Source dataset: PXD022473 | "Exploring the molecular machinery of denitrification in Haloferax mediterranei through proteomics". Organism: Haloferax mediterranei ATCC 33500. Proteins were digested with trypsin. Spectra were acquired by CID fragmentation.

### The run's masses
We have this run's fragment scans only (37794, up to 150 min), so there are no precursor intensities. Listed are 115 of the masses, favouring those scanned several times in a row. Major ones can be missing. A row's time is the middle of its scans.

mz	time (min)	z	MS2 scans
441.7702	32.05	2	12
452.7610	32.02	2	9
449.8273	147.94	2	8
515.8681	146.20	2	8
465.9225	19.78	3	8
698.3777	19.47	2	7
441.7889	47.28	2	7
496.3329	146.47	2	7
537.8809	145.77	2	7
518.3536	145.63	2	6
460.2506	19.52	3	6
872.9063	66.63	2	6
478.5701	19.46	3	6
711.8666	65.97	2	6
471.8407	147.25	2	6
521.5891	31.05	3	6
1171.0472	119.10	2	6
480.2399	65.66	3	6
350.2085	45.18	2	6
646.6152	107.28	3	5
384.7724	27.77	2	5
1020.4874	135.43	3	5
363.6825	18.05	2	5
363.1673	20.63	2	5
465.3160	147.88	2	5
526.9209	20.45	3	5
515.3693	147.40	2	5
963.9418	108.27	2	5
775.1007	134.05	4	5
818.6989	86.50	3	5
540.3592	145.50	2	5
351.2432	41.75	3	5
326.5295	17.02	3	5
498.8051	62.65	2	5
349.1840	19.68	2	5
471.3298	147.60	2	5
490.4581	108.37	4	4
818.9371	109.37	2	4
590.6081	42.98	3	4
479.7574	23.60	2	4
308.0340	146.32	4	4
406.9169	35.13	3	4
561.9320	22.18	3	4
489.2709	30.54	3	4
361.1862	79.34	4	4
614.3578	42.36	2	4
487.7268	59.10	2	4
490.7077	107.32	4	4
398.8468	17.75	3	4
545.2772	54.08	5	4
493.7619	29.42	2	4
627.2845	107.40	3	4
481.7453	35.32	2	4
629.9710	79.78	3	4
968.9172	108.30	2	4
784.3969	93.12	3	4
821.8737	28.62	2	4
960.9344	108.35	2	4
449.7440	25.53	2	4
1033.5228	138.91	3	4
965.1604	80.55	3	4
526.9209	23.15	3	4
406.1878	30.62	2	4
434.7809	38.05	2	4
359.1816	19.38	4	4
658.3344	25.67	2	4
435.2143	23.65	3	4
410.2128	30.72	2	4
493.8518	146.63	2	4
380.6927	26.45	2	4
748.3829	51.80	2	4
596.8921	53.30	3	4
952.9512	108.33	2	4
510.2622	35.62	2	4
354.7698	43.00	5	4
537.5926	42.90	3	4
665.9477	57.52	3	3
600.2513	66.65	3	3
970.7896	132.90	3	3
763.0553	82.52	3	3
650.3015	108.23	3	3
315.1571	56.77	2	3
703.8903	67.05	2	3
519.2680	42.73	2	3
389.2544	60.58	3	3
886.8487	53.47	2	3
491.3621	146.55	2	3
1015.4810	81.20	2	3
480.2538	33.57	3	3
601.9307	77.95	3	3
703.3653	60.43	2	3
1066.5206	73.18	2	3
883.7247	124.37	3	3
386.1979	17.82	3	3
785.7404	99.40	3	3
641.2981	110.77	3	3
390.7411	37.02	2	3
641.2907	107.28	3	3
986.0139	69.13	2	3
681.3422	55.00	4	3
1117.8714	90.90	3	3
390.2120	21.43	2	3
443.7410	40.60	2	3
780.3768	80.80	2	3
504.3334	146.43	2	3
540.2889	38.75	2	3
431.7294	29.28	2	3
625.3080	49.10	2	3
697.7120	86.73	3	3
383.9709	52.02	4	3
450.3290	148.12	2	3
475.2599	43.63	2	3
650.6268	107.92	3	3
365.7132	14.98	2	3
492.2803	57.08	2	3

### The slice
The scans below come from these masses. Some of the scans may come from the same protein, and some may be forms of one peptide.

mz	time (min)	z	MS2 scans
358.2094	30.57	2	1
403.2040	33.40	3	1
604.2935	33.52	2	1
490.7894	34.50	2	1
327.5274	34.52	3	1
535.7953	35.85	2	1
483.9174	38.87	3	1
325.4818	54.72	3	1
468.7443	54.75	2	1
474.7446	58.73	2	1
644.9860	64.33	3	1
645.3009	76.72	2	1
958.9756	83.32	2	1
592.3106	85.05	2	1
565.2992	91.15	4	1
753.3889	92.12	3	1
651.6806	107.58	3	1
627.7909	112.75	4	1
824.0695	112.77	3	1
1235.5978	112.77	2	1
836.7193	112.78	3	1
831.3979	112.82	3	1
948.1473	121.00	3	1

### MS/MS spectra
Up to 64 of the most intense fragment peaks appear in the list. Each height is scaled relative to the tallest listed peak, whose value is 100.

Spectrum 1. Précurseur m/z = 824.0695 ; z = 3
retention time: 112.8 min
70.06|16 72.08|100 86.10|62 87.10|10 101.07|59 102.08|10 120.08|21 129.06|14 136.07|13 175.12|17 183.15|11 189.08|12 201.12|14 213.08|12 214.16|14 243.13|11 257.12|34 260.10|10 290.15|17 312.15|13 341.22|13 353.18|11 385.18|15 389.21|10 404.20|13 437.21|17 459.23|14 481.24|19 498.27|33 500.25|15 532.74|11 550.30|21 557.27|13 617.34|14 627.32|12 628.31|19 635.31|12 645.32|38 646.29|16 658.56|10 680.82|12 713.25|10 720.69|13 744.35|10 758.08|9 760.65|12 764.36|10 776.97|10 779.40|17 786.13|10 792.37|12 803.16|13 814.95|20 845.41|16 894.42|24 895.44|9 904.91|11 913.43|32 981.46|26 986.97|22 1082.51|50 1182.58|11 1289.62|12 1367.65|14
Peak identities: imm(P) 70.06 | imm(V) 72.08 | imm(L/I) 86.10 | imm(L/I) 13C 87.10 | a2 101.07 | imm(F) 120.08 | b2 129.06 | y1 175.12 | b3 257.12 | y2 290.15 | int PDV 312.15 | b4 385.18 | y3 437.21 | int FPDV 459.23 | b5-NH3 481.24 | b5 498.27 | y4 550.30 | b6-H2O 627.32 | b6-NH3 628.31 | y6 779.40 | y7 894.42 | y16-NH3++ 904.91 | y16++ 913.43 | y8 981.46 | y17++ 986.97 | y9 1082.51 | b12 1289.62 | y12 1367.65
Sequence: GAQQLFPDVFGEVTSDTQLFDR
Reliability: 99%
Close rivals: none

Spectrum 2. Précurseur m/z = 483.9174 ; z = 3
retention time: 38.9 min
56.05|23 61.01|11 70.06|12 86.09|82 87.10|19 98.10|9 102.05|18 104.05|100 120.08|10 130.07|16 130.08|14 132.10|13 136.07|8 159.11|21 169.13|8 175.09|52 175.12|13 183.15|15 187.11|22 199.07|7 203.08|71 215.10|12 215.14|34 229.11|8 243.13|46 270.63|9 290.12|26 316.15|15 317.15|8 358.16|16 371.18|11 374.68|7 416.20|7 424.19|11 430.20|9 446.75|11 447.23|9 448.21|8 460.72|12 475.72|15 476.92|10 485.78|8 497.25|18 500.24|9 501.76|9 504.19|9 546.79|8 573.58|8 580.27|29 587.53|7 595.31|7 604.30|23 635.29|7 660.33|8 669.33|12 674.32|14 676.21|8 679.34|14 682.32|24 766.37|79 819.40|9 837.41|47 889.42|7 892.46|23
Peak identities: imm(P) 70.06 | imm(L/I) 86.09 | y1 175.12 | a2 215.14 | b2 243.13 | b3 358.16 | y4-H2O 430.20 | y4 448.21 | y10++ 546.79 | y11++ 604.30 | y6 682.32 | y8 892.46
Sequence: IEDVTPIPHDGTR
Reliability: 99%
Close rivals: none

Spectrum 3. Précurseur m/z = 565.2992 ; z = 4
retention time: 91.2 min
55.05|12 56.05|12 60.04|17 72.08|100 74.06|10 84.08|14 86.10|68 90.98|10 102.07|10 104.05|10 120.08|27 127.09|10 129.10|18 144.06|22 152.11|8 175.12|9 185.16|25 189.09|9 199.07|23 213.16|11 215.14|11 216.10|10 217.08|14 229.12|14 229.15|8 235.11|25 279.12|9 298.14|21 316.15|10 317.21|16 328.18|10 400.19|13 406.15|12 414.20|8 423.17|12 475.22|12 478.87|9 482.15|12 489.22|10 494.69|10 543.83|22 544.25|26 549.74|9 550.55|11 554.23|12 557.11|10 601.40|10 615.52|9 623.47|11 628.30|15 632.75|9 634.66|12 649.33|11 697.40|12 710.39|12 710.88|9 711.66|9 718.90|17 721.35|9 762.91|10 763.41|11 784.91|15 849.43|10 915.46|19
Peak identities: imm(V) 72.08 | y1++ 74.06 | imm(L/I) 86.10 | imm(M) 104.05 | imm(F) 120.08 | y1-H2O 129.10 | a2 189.09 | b2-H2O 199.07 | int QS 216.10 | b2 217.08 | y2-NH3 229.15 | b3-H2O 298.14 | b3 316.15 | y3 317.21 | b5 544.25 | y5 601.40 | y13-NH3++ 710.39 | y13++ 718.90 | b13++ 721.35 | y15-NH3++ 849.43 | y16++ 915.46
Sequence: DTVLDFMQSHPVASELK[Carbamyl]AVK
Reliability: 35%
Close rivals: none

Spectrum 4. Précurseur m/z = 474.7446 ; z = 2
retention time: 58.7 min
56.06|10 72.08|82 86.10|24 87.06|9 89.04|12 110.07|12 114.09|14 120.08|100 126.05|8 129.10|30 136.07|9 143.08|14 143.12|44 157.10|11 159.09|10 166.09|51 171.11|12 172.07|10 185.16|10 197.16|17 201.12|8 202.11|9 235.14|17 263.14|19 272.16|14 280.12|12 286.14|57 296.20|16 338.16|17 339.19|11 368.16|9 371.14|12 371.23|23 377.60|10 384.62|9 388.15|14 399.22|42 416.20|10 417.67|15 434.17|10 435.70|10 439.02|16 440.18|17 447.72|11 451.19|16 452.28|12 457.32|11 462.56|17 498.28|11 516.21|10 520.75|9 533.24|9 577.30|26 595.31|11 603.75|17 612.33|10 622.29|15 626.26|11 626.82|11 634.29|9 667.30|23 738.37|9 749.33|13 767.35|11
Peak identities: imm(V) 72.08 | imm(L/I) 86.10 | imm(F) 120.08 | a2 143.12 | y1 166.09 | b2 171.11 | int NG 172.07 | y2 280.12 | b3 286.14 | a4 371.23 | b4 399.22 | y4-NH3 434.17 | y4 451.19 | b5 498.28 | y5-NH3 533.24 | b6-NH3 595.31 | b6 612.33
Sequence: VADIVNGNF
Reliability: 99%
Close rivals: none

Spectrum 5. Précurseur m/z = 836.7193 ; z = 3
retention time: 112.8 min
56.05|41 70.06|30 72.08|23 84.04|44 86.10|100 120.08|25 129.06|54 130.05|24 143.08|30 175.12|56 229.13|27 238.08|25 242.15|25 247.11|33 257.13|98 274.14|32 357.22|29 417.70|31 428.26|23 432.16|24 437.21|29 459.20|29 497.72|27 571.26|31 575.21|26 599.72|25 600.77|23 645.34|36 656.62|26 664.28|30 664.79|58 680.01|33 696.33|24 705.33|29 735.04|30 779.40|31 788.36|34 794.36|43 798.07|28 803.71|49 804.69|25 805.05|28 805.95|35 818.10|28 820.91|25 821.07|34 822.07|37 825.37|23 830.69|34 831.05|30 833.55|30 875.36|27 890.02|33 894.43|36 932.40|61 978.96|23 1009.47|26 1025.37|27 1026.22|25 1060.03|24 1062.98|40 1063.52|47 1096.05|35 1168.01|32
Peak identities: imm(P) 70.06 | imm(V) 72.08 | imm(E-H2O) 84.04 | imm(L/I) 86.10 | imm(F) 120.08 | b2 129.06 | y1 175.12 | a3 229.13 | b3 257.13 | y3 437.21 | b6 645.34 | y6 779.40 | y15-NH3++ 875.36 | y7 894.43 | y16++ 932.40
Sequence: GAQQLFPDVFGEVTSDTQLFDR plus a calcium ion in place of two protons (+37.947 Da), site not determined
Reliability: 40%
Close rivals: none

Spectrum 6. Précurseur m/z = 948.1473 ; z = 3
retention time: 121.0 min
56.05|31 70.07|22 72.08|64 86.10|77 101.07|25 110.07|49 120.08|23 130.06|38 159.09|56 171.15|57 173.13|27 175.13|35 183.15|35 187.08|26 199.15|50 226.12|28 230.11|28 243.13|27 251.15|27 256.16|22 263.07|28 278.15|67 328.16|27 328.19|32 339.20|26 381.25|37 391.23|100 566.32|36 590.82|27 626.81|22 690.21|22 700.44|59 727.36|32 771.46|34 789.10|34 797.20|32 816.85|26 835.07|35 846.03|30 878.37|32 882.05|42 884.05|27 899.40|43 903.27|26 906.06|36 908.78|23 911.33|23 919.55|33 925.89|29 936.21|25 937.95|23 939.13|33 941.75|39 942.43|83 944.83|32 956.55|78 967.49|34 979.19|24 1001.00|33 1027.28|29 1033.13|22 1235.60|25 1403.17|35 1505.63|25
Peak identities: imm(P) 70.07 | imm(V) 72.08 | imm(L/I) 86.10 | imm(Q) 101.07 | imm(W) 159.09 | b3 226.12 | y2 278.15 | b4 339.20 | int APLV 381.25 | y3 391.23 | b6 566.32 | y6 700.44 | y9 956.55 | b10 967.49
Sequence: GPALQVSGQEWIDAAESFGQAPLVIMK
Reliability: 90%
Close rivals: none

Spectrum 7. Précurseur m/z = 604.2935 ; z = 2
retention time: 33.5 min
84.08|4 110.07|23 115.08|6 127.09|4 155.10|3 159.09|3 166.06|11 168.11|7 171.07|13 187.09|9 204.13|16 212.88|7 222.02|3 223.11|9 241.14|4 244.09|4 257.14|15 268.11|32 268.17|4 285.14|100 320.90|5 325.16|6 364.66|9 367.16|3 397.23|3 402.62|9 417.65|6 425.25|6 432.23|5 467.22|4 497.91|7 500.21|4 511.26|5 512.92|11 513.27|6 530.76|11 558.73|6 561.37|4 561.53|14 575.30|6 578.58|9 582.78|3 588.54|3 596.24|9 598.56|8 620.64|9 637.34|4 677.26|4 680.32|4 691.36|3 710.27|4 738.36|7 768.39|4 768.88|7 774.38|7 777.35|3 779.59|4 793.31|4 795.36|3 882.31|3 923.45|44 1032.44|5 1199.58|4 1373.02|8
Peak identities: imm(K-NH3) 84.08 | imm(H) 110.07 | y2 204.13 | a2 257.14 | b2 285.14 | y10++ 530.76 | y9 923.45
Sequence: FHPFGTTTDGK
Reliability: 90%
Close rivals: none

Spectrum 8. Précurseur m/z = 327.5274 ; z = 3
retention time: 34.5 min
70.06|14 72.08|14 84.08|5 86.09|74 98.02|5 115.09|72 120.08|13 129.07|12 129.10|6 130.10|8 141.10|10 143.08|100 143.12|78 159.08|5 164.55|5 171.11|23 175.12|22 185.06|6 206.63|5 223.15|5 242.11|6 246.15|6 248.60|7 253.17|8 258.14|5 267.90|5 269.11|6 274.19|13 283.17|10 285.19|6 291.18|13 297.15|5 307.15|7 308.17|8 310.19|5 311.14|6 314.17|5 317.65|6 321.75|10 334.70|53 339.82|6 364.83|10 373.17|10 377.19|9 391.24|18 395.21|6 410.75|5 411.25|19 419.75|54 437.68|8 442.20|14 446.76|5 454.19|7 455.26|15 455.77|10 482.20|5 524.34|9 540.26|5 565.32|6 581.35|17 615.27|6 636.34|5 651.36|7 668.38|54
Peak identities: imm(V) 72.08 | imm(L/I) 86.09 | a2 115.09 | int AG 129.07 | b2 143.08 | int GI-CO 143.12 | int GI 171.11 | y1 175.12 | y2 274.19 | y5++ 291.18 | y6++ 334.70 | y7++ 391.24 | y8-H2O++ 410.75 | y3 411.25 | y8++ 419.75 | y9-NH3++ 446.76 | y9++ 455.26 | y4 524.34 | y5 581.35 | y6-NH3 651.36 | y6 668.38
Sequence: AAGISGLHVR
Reliability: 99%
Close rivals: none

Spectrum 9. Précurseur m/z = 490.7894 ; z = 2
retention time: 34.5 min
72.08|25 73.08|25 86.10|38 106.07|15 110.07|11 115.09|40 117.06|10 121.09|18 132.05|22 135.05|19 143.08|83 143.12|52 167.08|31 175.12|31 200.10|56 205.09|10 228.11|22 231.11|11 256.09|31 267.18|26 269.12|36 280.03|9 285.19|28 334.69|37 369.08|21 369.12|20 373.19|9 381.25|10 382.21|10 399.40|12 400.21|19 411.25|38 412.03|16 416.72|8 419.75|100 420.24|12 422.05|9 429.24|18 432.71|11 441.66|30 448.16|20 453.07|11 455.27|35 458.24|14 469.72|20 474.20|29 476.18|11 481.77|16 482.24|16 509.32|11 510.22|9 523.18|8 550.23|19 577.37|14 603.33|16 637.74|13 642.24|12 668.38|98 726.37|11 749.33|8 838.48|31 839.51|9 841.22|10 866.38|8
Same neutral mass as scan 8, in a different charge state and at about the same time. Shared peaks include that scan's b2, y1, y3, y6, y6++, y8++ and y9++.
Peak identities: imm(V) 72.08 | imm(L/I) 86.10 | imm(H) 110.07 | a2 115.09 | b2 143.08 | y1 175.12 | b3 200.10 | y6++ 334.69 | b5-H2O 382.21 | b5 400.21 | y3 411.25 | y8++ 419.75 | y9++ 455.27 | prec-H2O++ 481.77 | y6 668.38 | y8 838.48
Sequence: AAGISGLHVR
Reliability: 99%
Close rivals: none

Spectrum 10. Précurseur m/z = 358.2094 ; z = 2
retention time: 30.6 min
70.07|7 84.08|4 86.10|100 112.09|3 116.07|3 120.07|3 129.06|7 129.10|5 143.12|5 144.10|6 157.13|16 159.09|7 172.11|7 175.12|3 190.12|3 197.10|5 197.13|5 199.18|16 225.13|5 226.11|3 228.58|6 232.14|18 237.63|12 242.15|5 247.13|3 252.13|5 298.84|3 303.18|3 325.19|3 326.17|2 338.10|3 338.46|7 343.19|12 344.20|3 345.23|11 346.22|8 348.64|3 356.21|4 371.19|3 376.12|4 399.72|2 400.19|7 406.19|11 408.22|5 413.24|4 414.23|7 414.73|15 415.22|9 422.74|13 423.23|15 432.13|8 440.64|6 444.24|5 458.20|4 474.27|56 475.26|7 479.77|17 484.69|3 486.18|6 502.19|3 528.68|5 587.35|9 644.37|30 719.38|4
Peak identities: imm(L/I) 86.10 | imm(R-NH3) 112.09 | b2 129.06 | y1 175.12 | y2 232.14 | y4++ 237.63 | b3 242.15 | y3 345.23 | b4 371.19 | y4 474.27 | y5 587.35 | y6 644.37
Sequence: AGLEIGR
Reliability: 99%
Close rivals: none

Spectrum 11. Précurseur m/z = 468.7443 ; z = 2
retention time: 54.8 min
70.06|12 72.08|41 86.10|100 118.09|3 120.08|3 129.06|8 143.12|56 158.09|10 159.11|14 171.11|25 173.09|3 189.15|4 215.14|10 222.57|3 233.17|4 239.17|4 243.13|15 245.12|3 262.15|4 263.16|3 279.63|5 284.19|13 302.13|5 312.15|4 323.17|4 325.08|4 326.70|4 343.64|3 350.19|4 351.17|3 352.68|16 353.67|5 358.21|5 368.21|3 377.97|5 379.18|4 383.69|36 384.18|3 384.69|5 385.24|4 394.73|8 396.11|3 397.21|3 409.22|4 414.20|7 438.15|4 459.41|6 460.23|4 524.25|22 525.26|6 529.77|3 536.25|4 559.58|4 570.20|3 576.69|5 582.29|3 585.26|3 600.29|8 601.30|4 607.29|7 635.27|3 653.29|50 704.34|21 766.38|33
Peak identities: imm(L/I) 86.10 | imm(F) 120.08 | a2 143.12 | y1-NH3 158.09 | b2 171.11 | int IE 243.13 | y2 262.15 | b3 284.19 | y6++ 383.69 | y3 409.22 | prec-NH3++ 460.23 | y4 524.25 | y5-H2O 635.27 | y5 653.29 | y6 766.38
Sequence: GLIEDFSR
Reliability: 99%
Close rivals: none

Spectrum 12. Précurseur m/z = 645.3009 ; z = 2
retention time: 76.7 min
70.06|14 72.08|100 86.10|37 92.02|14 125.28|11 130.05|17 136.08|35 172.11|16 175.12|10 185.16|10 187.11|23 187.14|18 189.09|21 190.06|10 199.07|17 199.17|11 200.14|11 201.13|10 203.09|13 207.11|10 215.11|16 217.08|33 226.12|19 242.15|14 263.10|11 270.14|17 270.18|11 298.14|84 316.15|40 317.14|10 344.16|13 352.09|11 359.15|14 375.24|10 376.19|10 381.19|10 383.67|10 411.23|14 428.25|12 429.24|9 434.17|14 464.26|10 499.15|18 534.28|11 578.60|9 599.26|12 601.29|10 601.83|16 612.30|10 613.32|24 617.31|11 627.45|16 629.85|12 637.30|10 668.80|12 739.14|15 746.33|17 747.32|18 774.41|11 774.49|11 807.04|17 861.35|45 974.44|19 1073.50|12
Peak identities: imm(P) 70.06 | imm(V) 72.08 | imm(L/I) 86.10 | a2 189.09 | b2 217.08 | b3-H2O 298.14 | b3 316.15 | int LDF 376.19 | b4-H2O 411.23 | y5 599.26 | y6 746.33 | y7 861.35 | y8 974.44 | y9 1073.50
Sequence: DTVLDFMQSHP
Reliability: 99%
Close rivals: none

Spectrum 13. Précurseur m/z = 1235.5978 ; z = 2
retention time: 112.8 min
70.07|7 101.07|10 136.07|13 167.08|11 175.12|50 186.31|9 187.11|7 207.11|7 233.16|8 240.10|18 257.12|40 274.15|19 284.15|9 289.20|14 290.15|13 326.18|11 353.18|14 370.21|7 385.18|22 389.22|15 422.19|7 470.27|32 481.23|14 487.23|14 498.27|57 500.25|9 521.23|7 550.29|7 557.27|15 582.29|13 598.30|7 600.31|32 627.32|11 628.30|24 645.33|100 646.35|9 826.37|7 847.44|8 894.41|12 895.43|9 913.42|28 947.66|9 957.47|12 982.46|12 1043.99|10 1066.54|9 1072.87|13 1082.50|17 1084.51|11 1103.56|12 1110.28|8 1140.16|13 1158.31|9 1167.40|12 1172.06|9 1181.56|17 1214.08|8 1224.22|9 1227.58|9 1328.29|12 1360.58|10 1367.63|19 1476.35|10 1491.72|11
The same neutral mass as scan 1, at another charge and at about the same time. Shared peaks include that scan's b5, y1, y2, y4, y7, y9, y12 and y16++.
Peak identities: imm(P) 70.07 | a2 101.07 | y1 175.12 | b3-NH3 240.10 | b3 257.12 | y2 290.15 | b4 385.18 | a5 470.27 | b5-NH3 481.23 | b5 498.27 | y4 550.29 | b6-H2O 627.32 | b6-NH3 628.30 | b6 645.33 | y7 894.41 | y16++ 913.42 | y9 1082.50 | b10 1103.56 | y10 1181.56 | y12 1367.63
Sequence: GAQQLFPDVFGEVTSDTQLFDR
Reliability: 90%
Close rivals: none

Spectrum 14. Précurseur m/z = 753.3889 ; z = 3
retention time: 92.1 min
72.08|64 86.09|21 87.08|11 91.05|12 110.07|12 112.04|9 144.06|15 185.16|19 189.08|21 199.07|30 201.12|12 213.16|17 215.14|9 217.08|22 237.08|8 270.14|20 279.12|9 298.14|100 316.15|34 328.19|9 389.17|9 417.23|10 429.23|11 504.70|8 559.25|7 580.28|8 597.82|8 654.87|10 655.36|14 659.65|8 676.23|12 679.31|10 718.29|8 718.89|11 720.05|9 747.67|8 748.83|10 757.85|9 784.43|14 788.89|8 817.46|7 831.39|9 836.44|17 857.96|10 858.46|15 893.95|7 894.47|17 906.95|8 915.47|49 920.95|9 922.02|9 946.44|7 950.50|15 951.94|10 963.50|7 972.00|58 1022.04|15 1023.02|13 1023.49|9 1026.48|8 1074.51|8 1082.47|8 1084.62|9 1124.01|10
Peak identities: imm(V) 72.08 | imm(L/I) 86.09 | imm(H) 110.07 | a2 189.08 | b2-H2O 199.07 | int VL 213.16 | b2 217.08 | int FM 279.12 | b3-H2O 298.14 | b3 316.15 | b4 429.23 | y12++ 654.87 | y13++ 718.89 | y14++ 784.43 | y7 817.46 | y15++ 857.96 | y15++ 13C 858.46 | y16-NH3++ 906.95 | y16++ 915.47 | y17-NH3++ 963.50 | y17++ 972.00 | y10 1084.62
Sequence: DTVLDFMQSHPVASELKAVK[Carbamyl]
Reliability: 30%
Close rivals: DTVLDFMQSHPVASELK[Carbamyl]AVK (prob. 5%)

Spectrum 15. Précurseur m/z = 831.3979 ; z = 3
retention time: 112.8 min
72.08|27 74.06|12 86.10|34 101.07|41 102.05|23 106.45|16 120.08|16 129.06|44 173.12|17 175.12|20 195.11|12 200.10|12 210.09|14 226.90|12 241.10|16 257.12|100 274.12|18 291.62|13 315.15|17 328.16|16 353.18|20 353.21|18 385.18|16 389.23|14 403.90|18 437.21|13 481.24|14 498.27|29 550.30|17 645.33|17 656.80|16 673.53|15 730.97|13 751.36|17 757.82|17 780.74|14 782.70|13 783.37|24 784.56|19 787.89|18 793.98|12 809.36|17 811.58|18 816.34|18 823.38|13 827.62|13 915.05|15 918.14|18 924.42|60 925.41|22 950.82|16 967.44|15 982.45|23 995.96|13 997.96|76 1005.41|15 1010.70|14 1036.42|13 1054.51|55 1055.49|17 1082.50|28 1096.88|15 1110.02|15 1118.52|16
Peak identities: imm(V) 72.08 | imm(L/I) 86.10 | a2 101.07 | imm(E) 102.05 | imm(F) 120.08 | b2 129.06 | y1 175.12 | int AQ 200.10 | b3 257.12 | b4 385.18 | y3 437.21 | b5-NH3 481.24 | b5 498.27 | y4 550.30 | b6 645.33 | y16++ 924.42 | y17++ 997.96 | y18++ 1054.51 | y9 1082.50 | y19-NH3++ 1110.02 | y19++ 1118.52
Sequence: GAQQLFPDVFGEVTSDTQLFDR + a sodium ion in place of a proton (+21.982 Da) (site open)
Reliability: 40%
Close rivals: none

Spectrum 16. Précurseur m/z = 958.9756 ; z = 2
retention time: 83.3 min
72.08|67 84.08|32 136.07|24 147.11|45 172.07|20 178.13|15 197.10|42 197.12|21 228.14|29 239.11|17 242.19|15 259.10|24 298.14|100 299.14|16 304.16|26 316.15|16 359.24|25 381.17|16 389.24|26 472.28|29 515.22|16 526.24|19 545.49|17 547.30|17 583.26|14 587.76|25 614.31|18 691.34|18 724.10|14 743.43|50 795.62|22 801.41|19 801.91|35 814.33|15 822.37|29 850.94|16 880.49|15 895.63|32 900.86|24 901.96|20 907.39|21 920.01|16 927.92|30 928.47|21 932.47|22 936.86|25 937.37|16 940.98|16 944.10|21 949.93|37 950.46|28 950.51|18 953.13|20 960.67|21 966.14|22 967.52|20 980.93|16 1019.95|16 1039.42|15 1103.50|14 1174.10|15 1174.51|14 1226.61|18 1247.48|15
Peak identities: imm(V) 72.08 | imm(K-NH3) 84.08 | y1 147.11 | y2-H2O 242.19 | b3-H2O 298.14 | b3 316.15 | y3 389.24 | b5-H2O 526.24 | y5 547.30 | b10++ 587.76 | b6 691.34 | y7 743.43 | y14++ 801.41 | y14++ 13C 801.91 | b7 822.37 | y15++ 850.94 | y8 880.49 | prec-NH3++ 950.46 | y9-NH3 950.51 | y9 967.52 | b10 1174.51 | y11 1226.61
Sequence: DTVLDFMQSHPVASELK
Reliability: 99%
Close rivals: none

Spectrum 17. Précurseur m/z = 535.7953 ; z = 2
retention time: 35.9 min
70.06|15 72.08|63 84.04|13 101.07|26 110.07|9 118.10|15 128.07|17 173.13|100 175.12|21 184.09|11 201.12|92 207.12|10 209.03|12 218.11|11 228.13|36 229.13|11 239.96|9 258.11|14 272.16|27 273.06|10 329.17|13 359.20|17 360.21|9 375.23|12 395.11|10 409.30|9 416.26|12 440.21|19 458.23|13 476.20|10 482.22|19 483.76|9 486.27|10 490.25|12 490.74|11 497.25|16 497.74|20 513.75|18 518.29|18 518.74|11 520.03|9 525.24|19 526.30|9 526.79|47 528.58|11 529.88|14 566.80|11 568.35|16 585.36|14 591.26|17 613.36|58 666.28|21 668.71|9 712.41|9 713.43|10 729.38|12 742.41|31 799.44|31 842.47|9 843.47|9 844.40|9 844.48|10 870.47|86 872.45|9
Peak identities: imm(P) 70.06 | imm(V) 72.08 | a2 173.13 | y1 175.12 | b2 201.12 | int VAG 228.13 | b3 272.16 | b5-H2O 440.21 | b5 458.23 | prec-H2O++ 526.79 | y5 613.36 | y6 742.41 | y7 799.44 | y8 870.47
Sequence: TVAGEPVLER
Reliability: 98%
Close rivals: none

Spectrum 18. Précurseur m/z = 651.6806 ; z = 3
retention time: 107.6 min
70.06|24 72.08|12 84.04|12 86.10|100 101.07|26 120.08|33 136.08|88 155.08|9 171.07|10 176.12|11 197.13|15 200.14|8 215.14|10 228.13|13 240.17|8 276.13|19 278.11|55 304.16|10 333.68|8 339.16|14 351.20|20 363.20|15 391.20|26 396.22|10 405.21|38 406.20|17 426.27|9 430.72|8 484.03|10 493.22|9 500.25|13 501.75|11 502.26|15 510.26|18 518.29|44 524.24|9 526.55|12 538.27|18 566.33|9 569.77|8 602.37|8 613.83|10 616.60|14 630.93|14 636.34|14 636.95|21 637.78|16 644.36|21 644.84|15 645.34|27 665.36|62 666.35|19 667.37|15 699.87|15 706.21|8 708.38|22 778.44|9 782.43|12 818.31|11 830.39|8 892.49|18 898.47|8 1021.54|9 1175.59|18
Peak identities: imm(P) 70.06 | imm(E-H2O) 84.04 | imm(L/I) 86.10 | imm(Q) 101.07 | imm(F) 120.08 | imm(Y) 136.08 | int NL-CO 200.14 | int LT 215.14 | int NL 228.13 | b3 278.11 | y2 304.16 | a4 363.20 | b4 391.20 | int QGPI 396.22 | y3 405.21 | y8-NH3++ 502.26 | y4 518.29 | b5 538.27 | int PIQNL 566.33 | y11++ 644.36 | y5 665.36 | y12-NH3++ 699.87 | y12++ 708.38 | y6 778.44 | y7 892.49 | b11 1175.59
Sequence: GGYLFQGPIQNLFLTER
Reliability: 99%
Close rivals: none

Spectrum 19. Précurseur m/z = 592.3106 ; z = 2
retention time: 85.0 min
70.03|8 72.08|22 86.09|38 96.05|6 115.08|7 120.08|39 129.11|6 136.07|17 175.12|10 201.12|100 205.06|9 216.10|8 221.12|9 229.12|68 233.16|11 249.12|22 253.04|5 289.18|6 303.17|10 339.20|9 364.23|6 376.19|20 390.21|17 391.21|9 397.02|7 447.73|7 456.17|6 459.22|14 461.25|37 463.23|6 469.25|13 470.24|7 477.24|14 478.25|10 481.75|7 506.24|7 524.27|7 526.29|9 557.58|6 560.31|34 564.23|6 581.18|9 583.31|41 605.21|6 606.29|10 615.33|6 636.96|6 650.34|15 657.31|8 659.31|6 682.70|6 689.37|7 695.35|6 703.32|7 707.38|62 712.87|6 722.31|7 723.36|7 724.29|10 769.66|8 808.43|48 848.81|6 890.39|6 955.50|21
Peak identities: imm(V) 72.08 | imm(L/I) 86.09 | imm(F) 120.08 | imm(R) 129.11 | y1 175.12 | a2 201.12 | int ASG 216.10 | b2 229.12 | int FT 249.12 | y3 303.17 | b3 376.19 | y4 390.21 | b4-H2O 459.22 | y5 461.25 | y9-H2O++ 469.25 | b4 477.24 | y9++ 478.25 | y6 560.31 | prec-H2O++ 583.31 | b5-H2O 606.29 | y7-H2O 689.37 | y7 707.38 | b6 723.36 | y8 808.43 | y9 955.50
Sequence: DLFTFVASGAR
Reliability: 99%
Close rivals: none

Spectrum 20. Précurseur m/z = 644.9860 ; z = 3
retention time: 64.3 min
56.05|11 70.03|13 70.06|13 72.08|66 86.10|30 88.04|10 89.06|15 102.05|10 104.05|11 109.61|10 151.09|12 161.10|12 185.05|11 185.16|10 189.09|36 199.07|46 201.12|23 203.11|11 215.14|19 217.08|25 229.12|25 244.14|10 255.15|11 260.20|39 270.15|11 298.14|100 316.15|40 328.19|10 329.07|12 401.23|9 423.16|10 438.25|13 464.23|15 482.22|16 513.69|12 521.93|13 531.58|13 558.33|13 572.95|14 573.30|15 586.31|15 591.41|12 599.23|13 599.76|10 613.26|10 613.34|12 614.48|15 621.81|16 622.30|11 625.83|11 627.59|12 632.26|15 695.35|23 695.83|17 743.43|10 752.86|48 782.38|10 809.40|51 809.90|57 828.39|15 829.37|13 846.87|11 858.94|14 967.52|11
Compared with scan 16, the neutral mass is about 16.00 Da heavier. The peaks in common include scan 16's b3, y7 and y9. Moved by the same mass, divided by the ion's charge: that scan's y14++ to 809.40, y15++ to 858.94.
Peak identities: imm(P) 70.06 | imm(V) 72.08 | imm(L/I) 86.10 | imm(E) 102.05 | imm(M) 104.05 | a2 189.09 | b2-H2O 199.07 | int TV 201.12 | b2 217.08 | int LD 229.12 | y2 260.20 | b3-H2O 298.14 | b3 316.15 | y11++ 621.81 | y12++ 695.35 | y7 743.43 | y13++ 752.86 | y14++ 809.40 | y14++ 13C 809.90 | y15++ 858.94 | y9 967.52
Sequence: DTVLDFM[Oxidation]QSHPVASELK
Reliability: 99%
Close rivals: none

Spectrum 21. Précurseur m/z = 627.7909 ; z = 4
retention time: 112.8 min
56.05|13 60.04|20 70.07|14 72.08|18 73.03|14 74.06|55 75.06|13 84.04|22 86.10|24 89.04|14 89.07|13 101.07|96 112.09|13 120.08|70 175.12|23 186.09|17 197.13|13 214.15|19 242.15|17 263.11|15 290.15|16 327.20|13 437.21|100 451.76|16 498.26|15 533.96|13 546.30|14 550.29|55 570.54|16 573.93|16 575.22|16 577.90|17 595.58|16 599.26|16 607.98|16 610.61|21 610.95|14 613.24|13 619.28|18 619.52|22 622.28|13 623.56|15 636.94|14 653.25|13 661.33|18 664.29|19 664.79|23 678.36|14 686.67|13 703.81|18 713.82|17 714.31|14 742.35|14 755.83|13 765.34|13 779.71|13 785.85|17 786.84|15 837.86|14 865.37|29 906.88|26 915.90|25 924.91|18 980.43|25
Peak identities: imm(S) 60.04 | imm(P) 70.07 | imm(V) 72.08 | imm(T) 74.06 | imm(Q-NH3) 84.04 | imm(L/I) 86.10 | a2 101.07 | imm(R-NH3) 112.09 | imm(F) 120.08 | y1 175.12 | y2 290.15 | y3 437.21 | b5 498.26 | y4 550.29 | y5-NH3 661.33 | y5 678.36
Sequence: GAQQLFPDVFGEVTSDTQLFDR + a calcium ion in place of two protons (+37.947 Da) (site open)
Reliability: 40%
Close rivals: none

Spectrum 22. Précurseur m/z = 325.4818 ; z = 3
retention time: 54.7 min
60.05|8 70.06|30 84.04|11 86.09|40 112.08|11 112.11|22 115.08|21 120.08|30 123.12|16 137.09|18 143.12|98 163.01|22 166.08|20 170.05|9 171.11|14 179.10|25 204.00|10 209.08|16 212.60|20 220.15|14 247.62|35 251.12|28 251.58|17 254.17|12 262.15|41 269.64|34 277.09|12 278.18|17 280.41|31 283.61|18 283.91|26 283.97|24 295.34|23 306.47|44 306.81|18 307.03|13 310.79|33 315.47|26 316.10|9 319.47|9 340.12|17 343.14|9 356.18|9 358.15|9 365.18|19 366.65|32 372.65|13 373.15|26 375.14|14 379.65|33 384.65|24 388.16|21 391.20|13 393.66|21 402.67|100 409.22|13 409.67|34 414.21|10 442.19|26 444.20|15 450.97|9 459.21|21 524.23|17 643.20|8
Relative to scan 11, this peptide measures about 37.95 Da heavier. The peaks in common include that scan's y2 and y3. Shifted by that mass, divided by the ion's charge: that scan's y6++ to 402.67.
Peak identities: imm(L/I) 86.09 | imm(F) 120.08 | a2 143.12 | y2 262.15 | y7+++ 306.47 | y6-H2O++ 393.66 | y6++ 402.67 | y3 409.22 | y7++ 459.21
Sequence: GLIEDFSR and a calcium ion in place of two protons (+37.947 Da), position not fixed by the fragments
Reliability: 90%
Close rivals: none

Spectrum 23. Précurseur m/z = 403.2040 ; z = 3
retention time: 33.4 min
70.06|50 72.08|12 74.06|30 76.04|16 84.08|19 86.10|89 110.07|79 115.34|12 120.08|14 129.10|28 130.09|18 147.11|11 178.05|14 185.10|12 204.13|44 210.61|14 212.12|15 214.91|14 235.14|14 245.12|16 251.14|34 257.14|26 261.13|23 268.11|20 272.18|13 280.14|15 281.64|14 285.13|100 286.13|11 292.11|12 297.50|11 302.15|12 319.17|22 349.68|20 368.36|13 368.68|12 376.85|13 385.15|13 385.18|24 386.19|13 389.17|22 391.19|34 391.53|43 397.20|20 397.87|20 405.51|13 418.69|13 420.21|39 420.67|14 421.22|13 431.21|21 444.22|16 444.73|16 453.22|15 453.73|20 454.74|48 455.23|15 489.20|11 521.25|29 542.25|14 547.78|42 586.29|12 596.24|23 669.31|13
Peak identities: imm(P) 70.06 | imm(K-NH3) 84.08 | imm(H) 110.07 | imm(F) 120.08 | y1-H2O 129.10 | y1-NH3 130.09 | y1 147.11 | y2 204.13 | y4++ 210.61 | a2 257.14 | y5++ 261.13 | b2 285.13 | int PFG 302.15 | y3 319.17 | prec-H2O+++ 397.20 | y4 420.21 | y9-H2O++ 453.22 | y5 521.25 | b5 586.29 | b6-H2O 669.31
Sequence: FHPFGTTTDGK
Reliability: 90%
Close rivals: none

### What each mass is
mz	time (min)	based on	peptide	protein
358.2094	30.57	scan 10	AGLEIGR	rps11P
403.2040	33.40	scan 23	FHPFGTTTDGK	oppC
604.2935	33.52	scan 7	FHPFGTTTDGK	oppC
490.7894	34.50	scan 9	AAGISGLHVR	rps11P
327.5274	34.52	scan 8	AAGISGLHVR	rps11P
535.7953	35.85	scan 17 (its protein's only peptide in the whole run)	TVAGEPVLER	Sugar phosphate isomerase/epimerase (I3R708) (rests on one peptide)
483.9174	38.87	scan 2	IEDVTPIPHDGTR	rps11P
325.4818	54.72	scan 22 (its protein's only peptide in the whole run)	GLIEDFSR plus a calcium ion in place of two protons (+37.947 Da), site not determined	sdhC (rests on one peptide)
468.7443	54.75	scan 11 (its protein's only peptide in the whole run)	GLIEDFSR	sdhC (rests on one peptide)
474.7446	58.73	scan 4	VADIVNGNF	Fe3+-hydroxamate ABC transporter substrate-binding protein (I3R4S6)
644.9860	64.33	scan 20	DTVLDFM[Oxidation]QSHPVASELK	Fe3+-hydroxamate ABC transporter substrate-binding protein (I3R4S6)
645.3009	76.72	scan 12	DTVLDFMQSHP	Fe3+-hydroxamate ABC transporter substrate-binding protein (I3R4S6)
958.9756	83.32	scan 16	DTVLDFMQSHPVASELK	Fe3+-hydroxamate ABC transporter substrate-binding protein (I3R4S6)
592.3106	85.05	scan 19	DLFTFVASGAR	oppC
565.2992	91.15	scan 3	DTVLDFMQSHPVASELK[Carbamyl]AVK (only a guess)	Fe3+-hydroxamate ABC transporter substrate-binding protein (I3R4S6), if the peptide is right
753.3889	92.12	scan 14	DTVLDFMQSHPVASELKAVK[Carbamyl] (only a guess)	Fe3+-hydroxamate ABC transporter substrate-binding protein (I3R4S6), if the peptide is right
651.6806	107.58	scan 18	GGYLFQGPIQNLFLTER	Fe3+-hydroxamate ABC transporter substrate-binding protein (I3R4S6)
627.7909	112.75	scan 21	GAQQLFPDVFGEVTSDTQLFDR, carrying a calcium ion in place of two protons (+37.947 Da) at an undetermined site (only a guess)	Fe3+-hydroxamate ABC transporter substrate-binding protein (I3R4S6), if the peptide is right
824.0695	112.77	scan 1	GAQQLFPDVFGEVTSDTQLFDR	Fe3+-hydroxamate ABC transporter substrate-binding protein (I3R4S6)
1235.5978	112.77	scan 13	GAQQLFPDVFGEVTSDTQLFDR	Fe3+-hydroxamate ABC transporter substrate-binding protein (I3R4S6)
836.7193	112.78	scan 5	GAQQLFPDVFGEVTSDTQLFDR plus a calcium ion in place of two protons (+37.947 Da), site not determined (only a guess)	Fe3+-hydroxamate ABC transporter substrate-binding protein (I3R4S6), if the peptide is right
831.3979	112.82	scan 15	GAQQLFPDVFGEVTSDTQLFDR with a sodium ion in place of a proton (+21.982 Da) (unlocalised) (only a guess)	Fe3+-hydroxamate ABC transporter substrate-binding protein (I3R4S6), if the peptide is right
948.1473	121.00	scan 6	GPALQVSGQEWIDAAESFGQAPLVIMK	oppC

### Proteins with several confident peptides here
- Scans 1, 4, 12, 13, 16, 18 and 20: 5 peptides of Fe3+-hydroxamate ABC transporter substrate-binding protein (HFX_1529, I3R4S6). These scans cover residues 332-348, 358-396 and 399-407 of its 407 residues. Scans 3, 5, 14, 15 and 21 may belong here too.
- Scans 2, 8, 9 and 10: 3 peptides of Small ribosomal subunit protein uS11 (rps11P, I3R8A7). These scans cover residues 69-78 and 104-123 of its 130 residues.
- Scans 6, 7, 19 and 23: 3 peptides of ABC transporter permease (oppC, I3R0P4). These scans cover residues 234-255 and 346-372 of its 479 residues.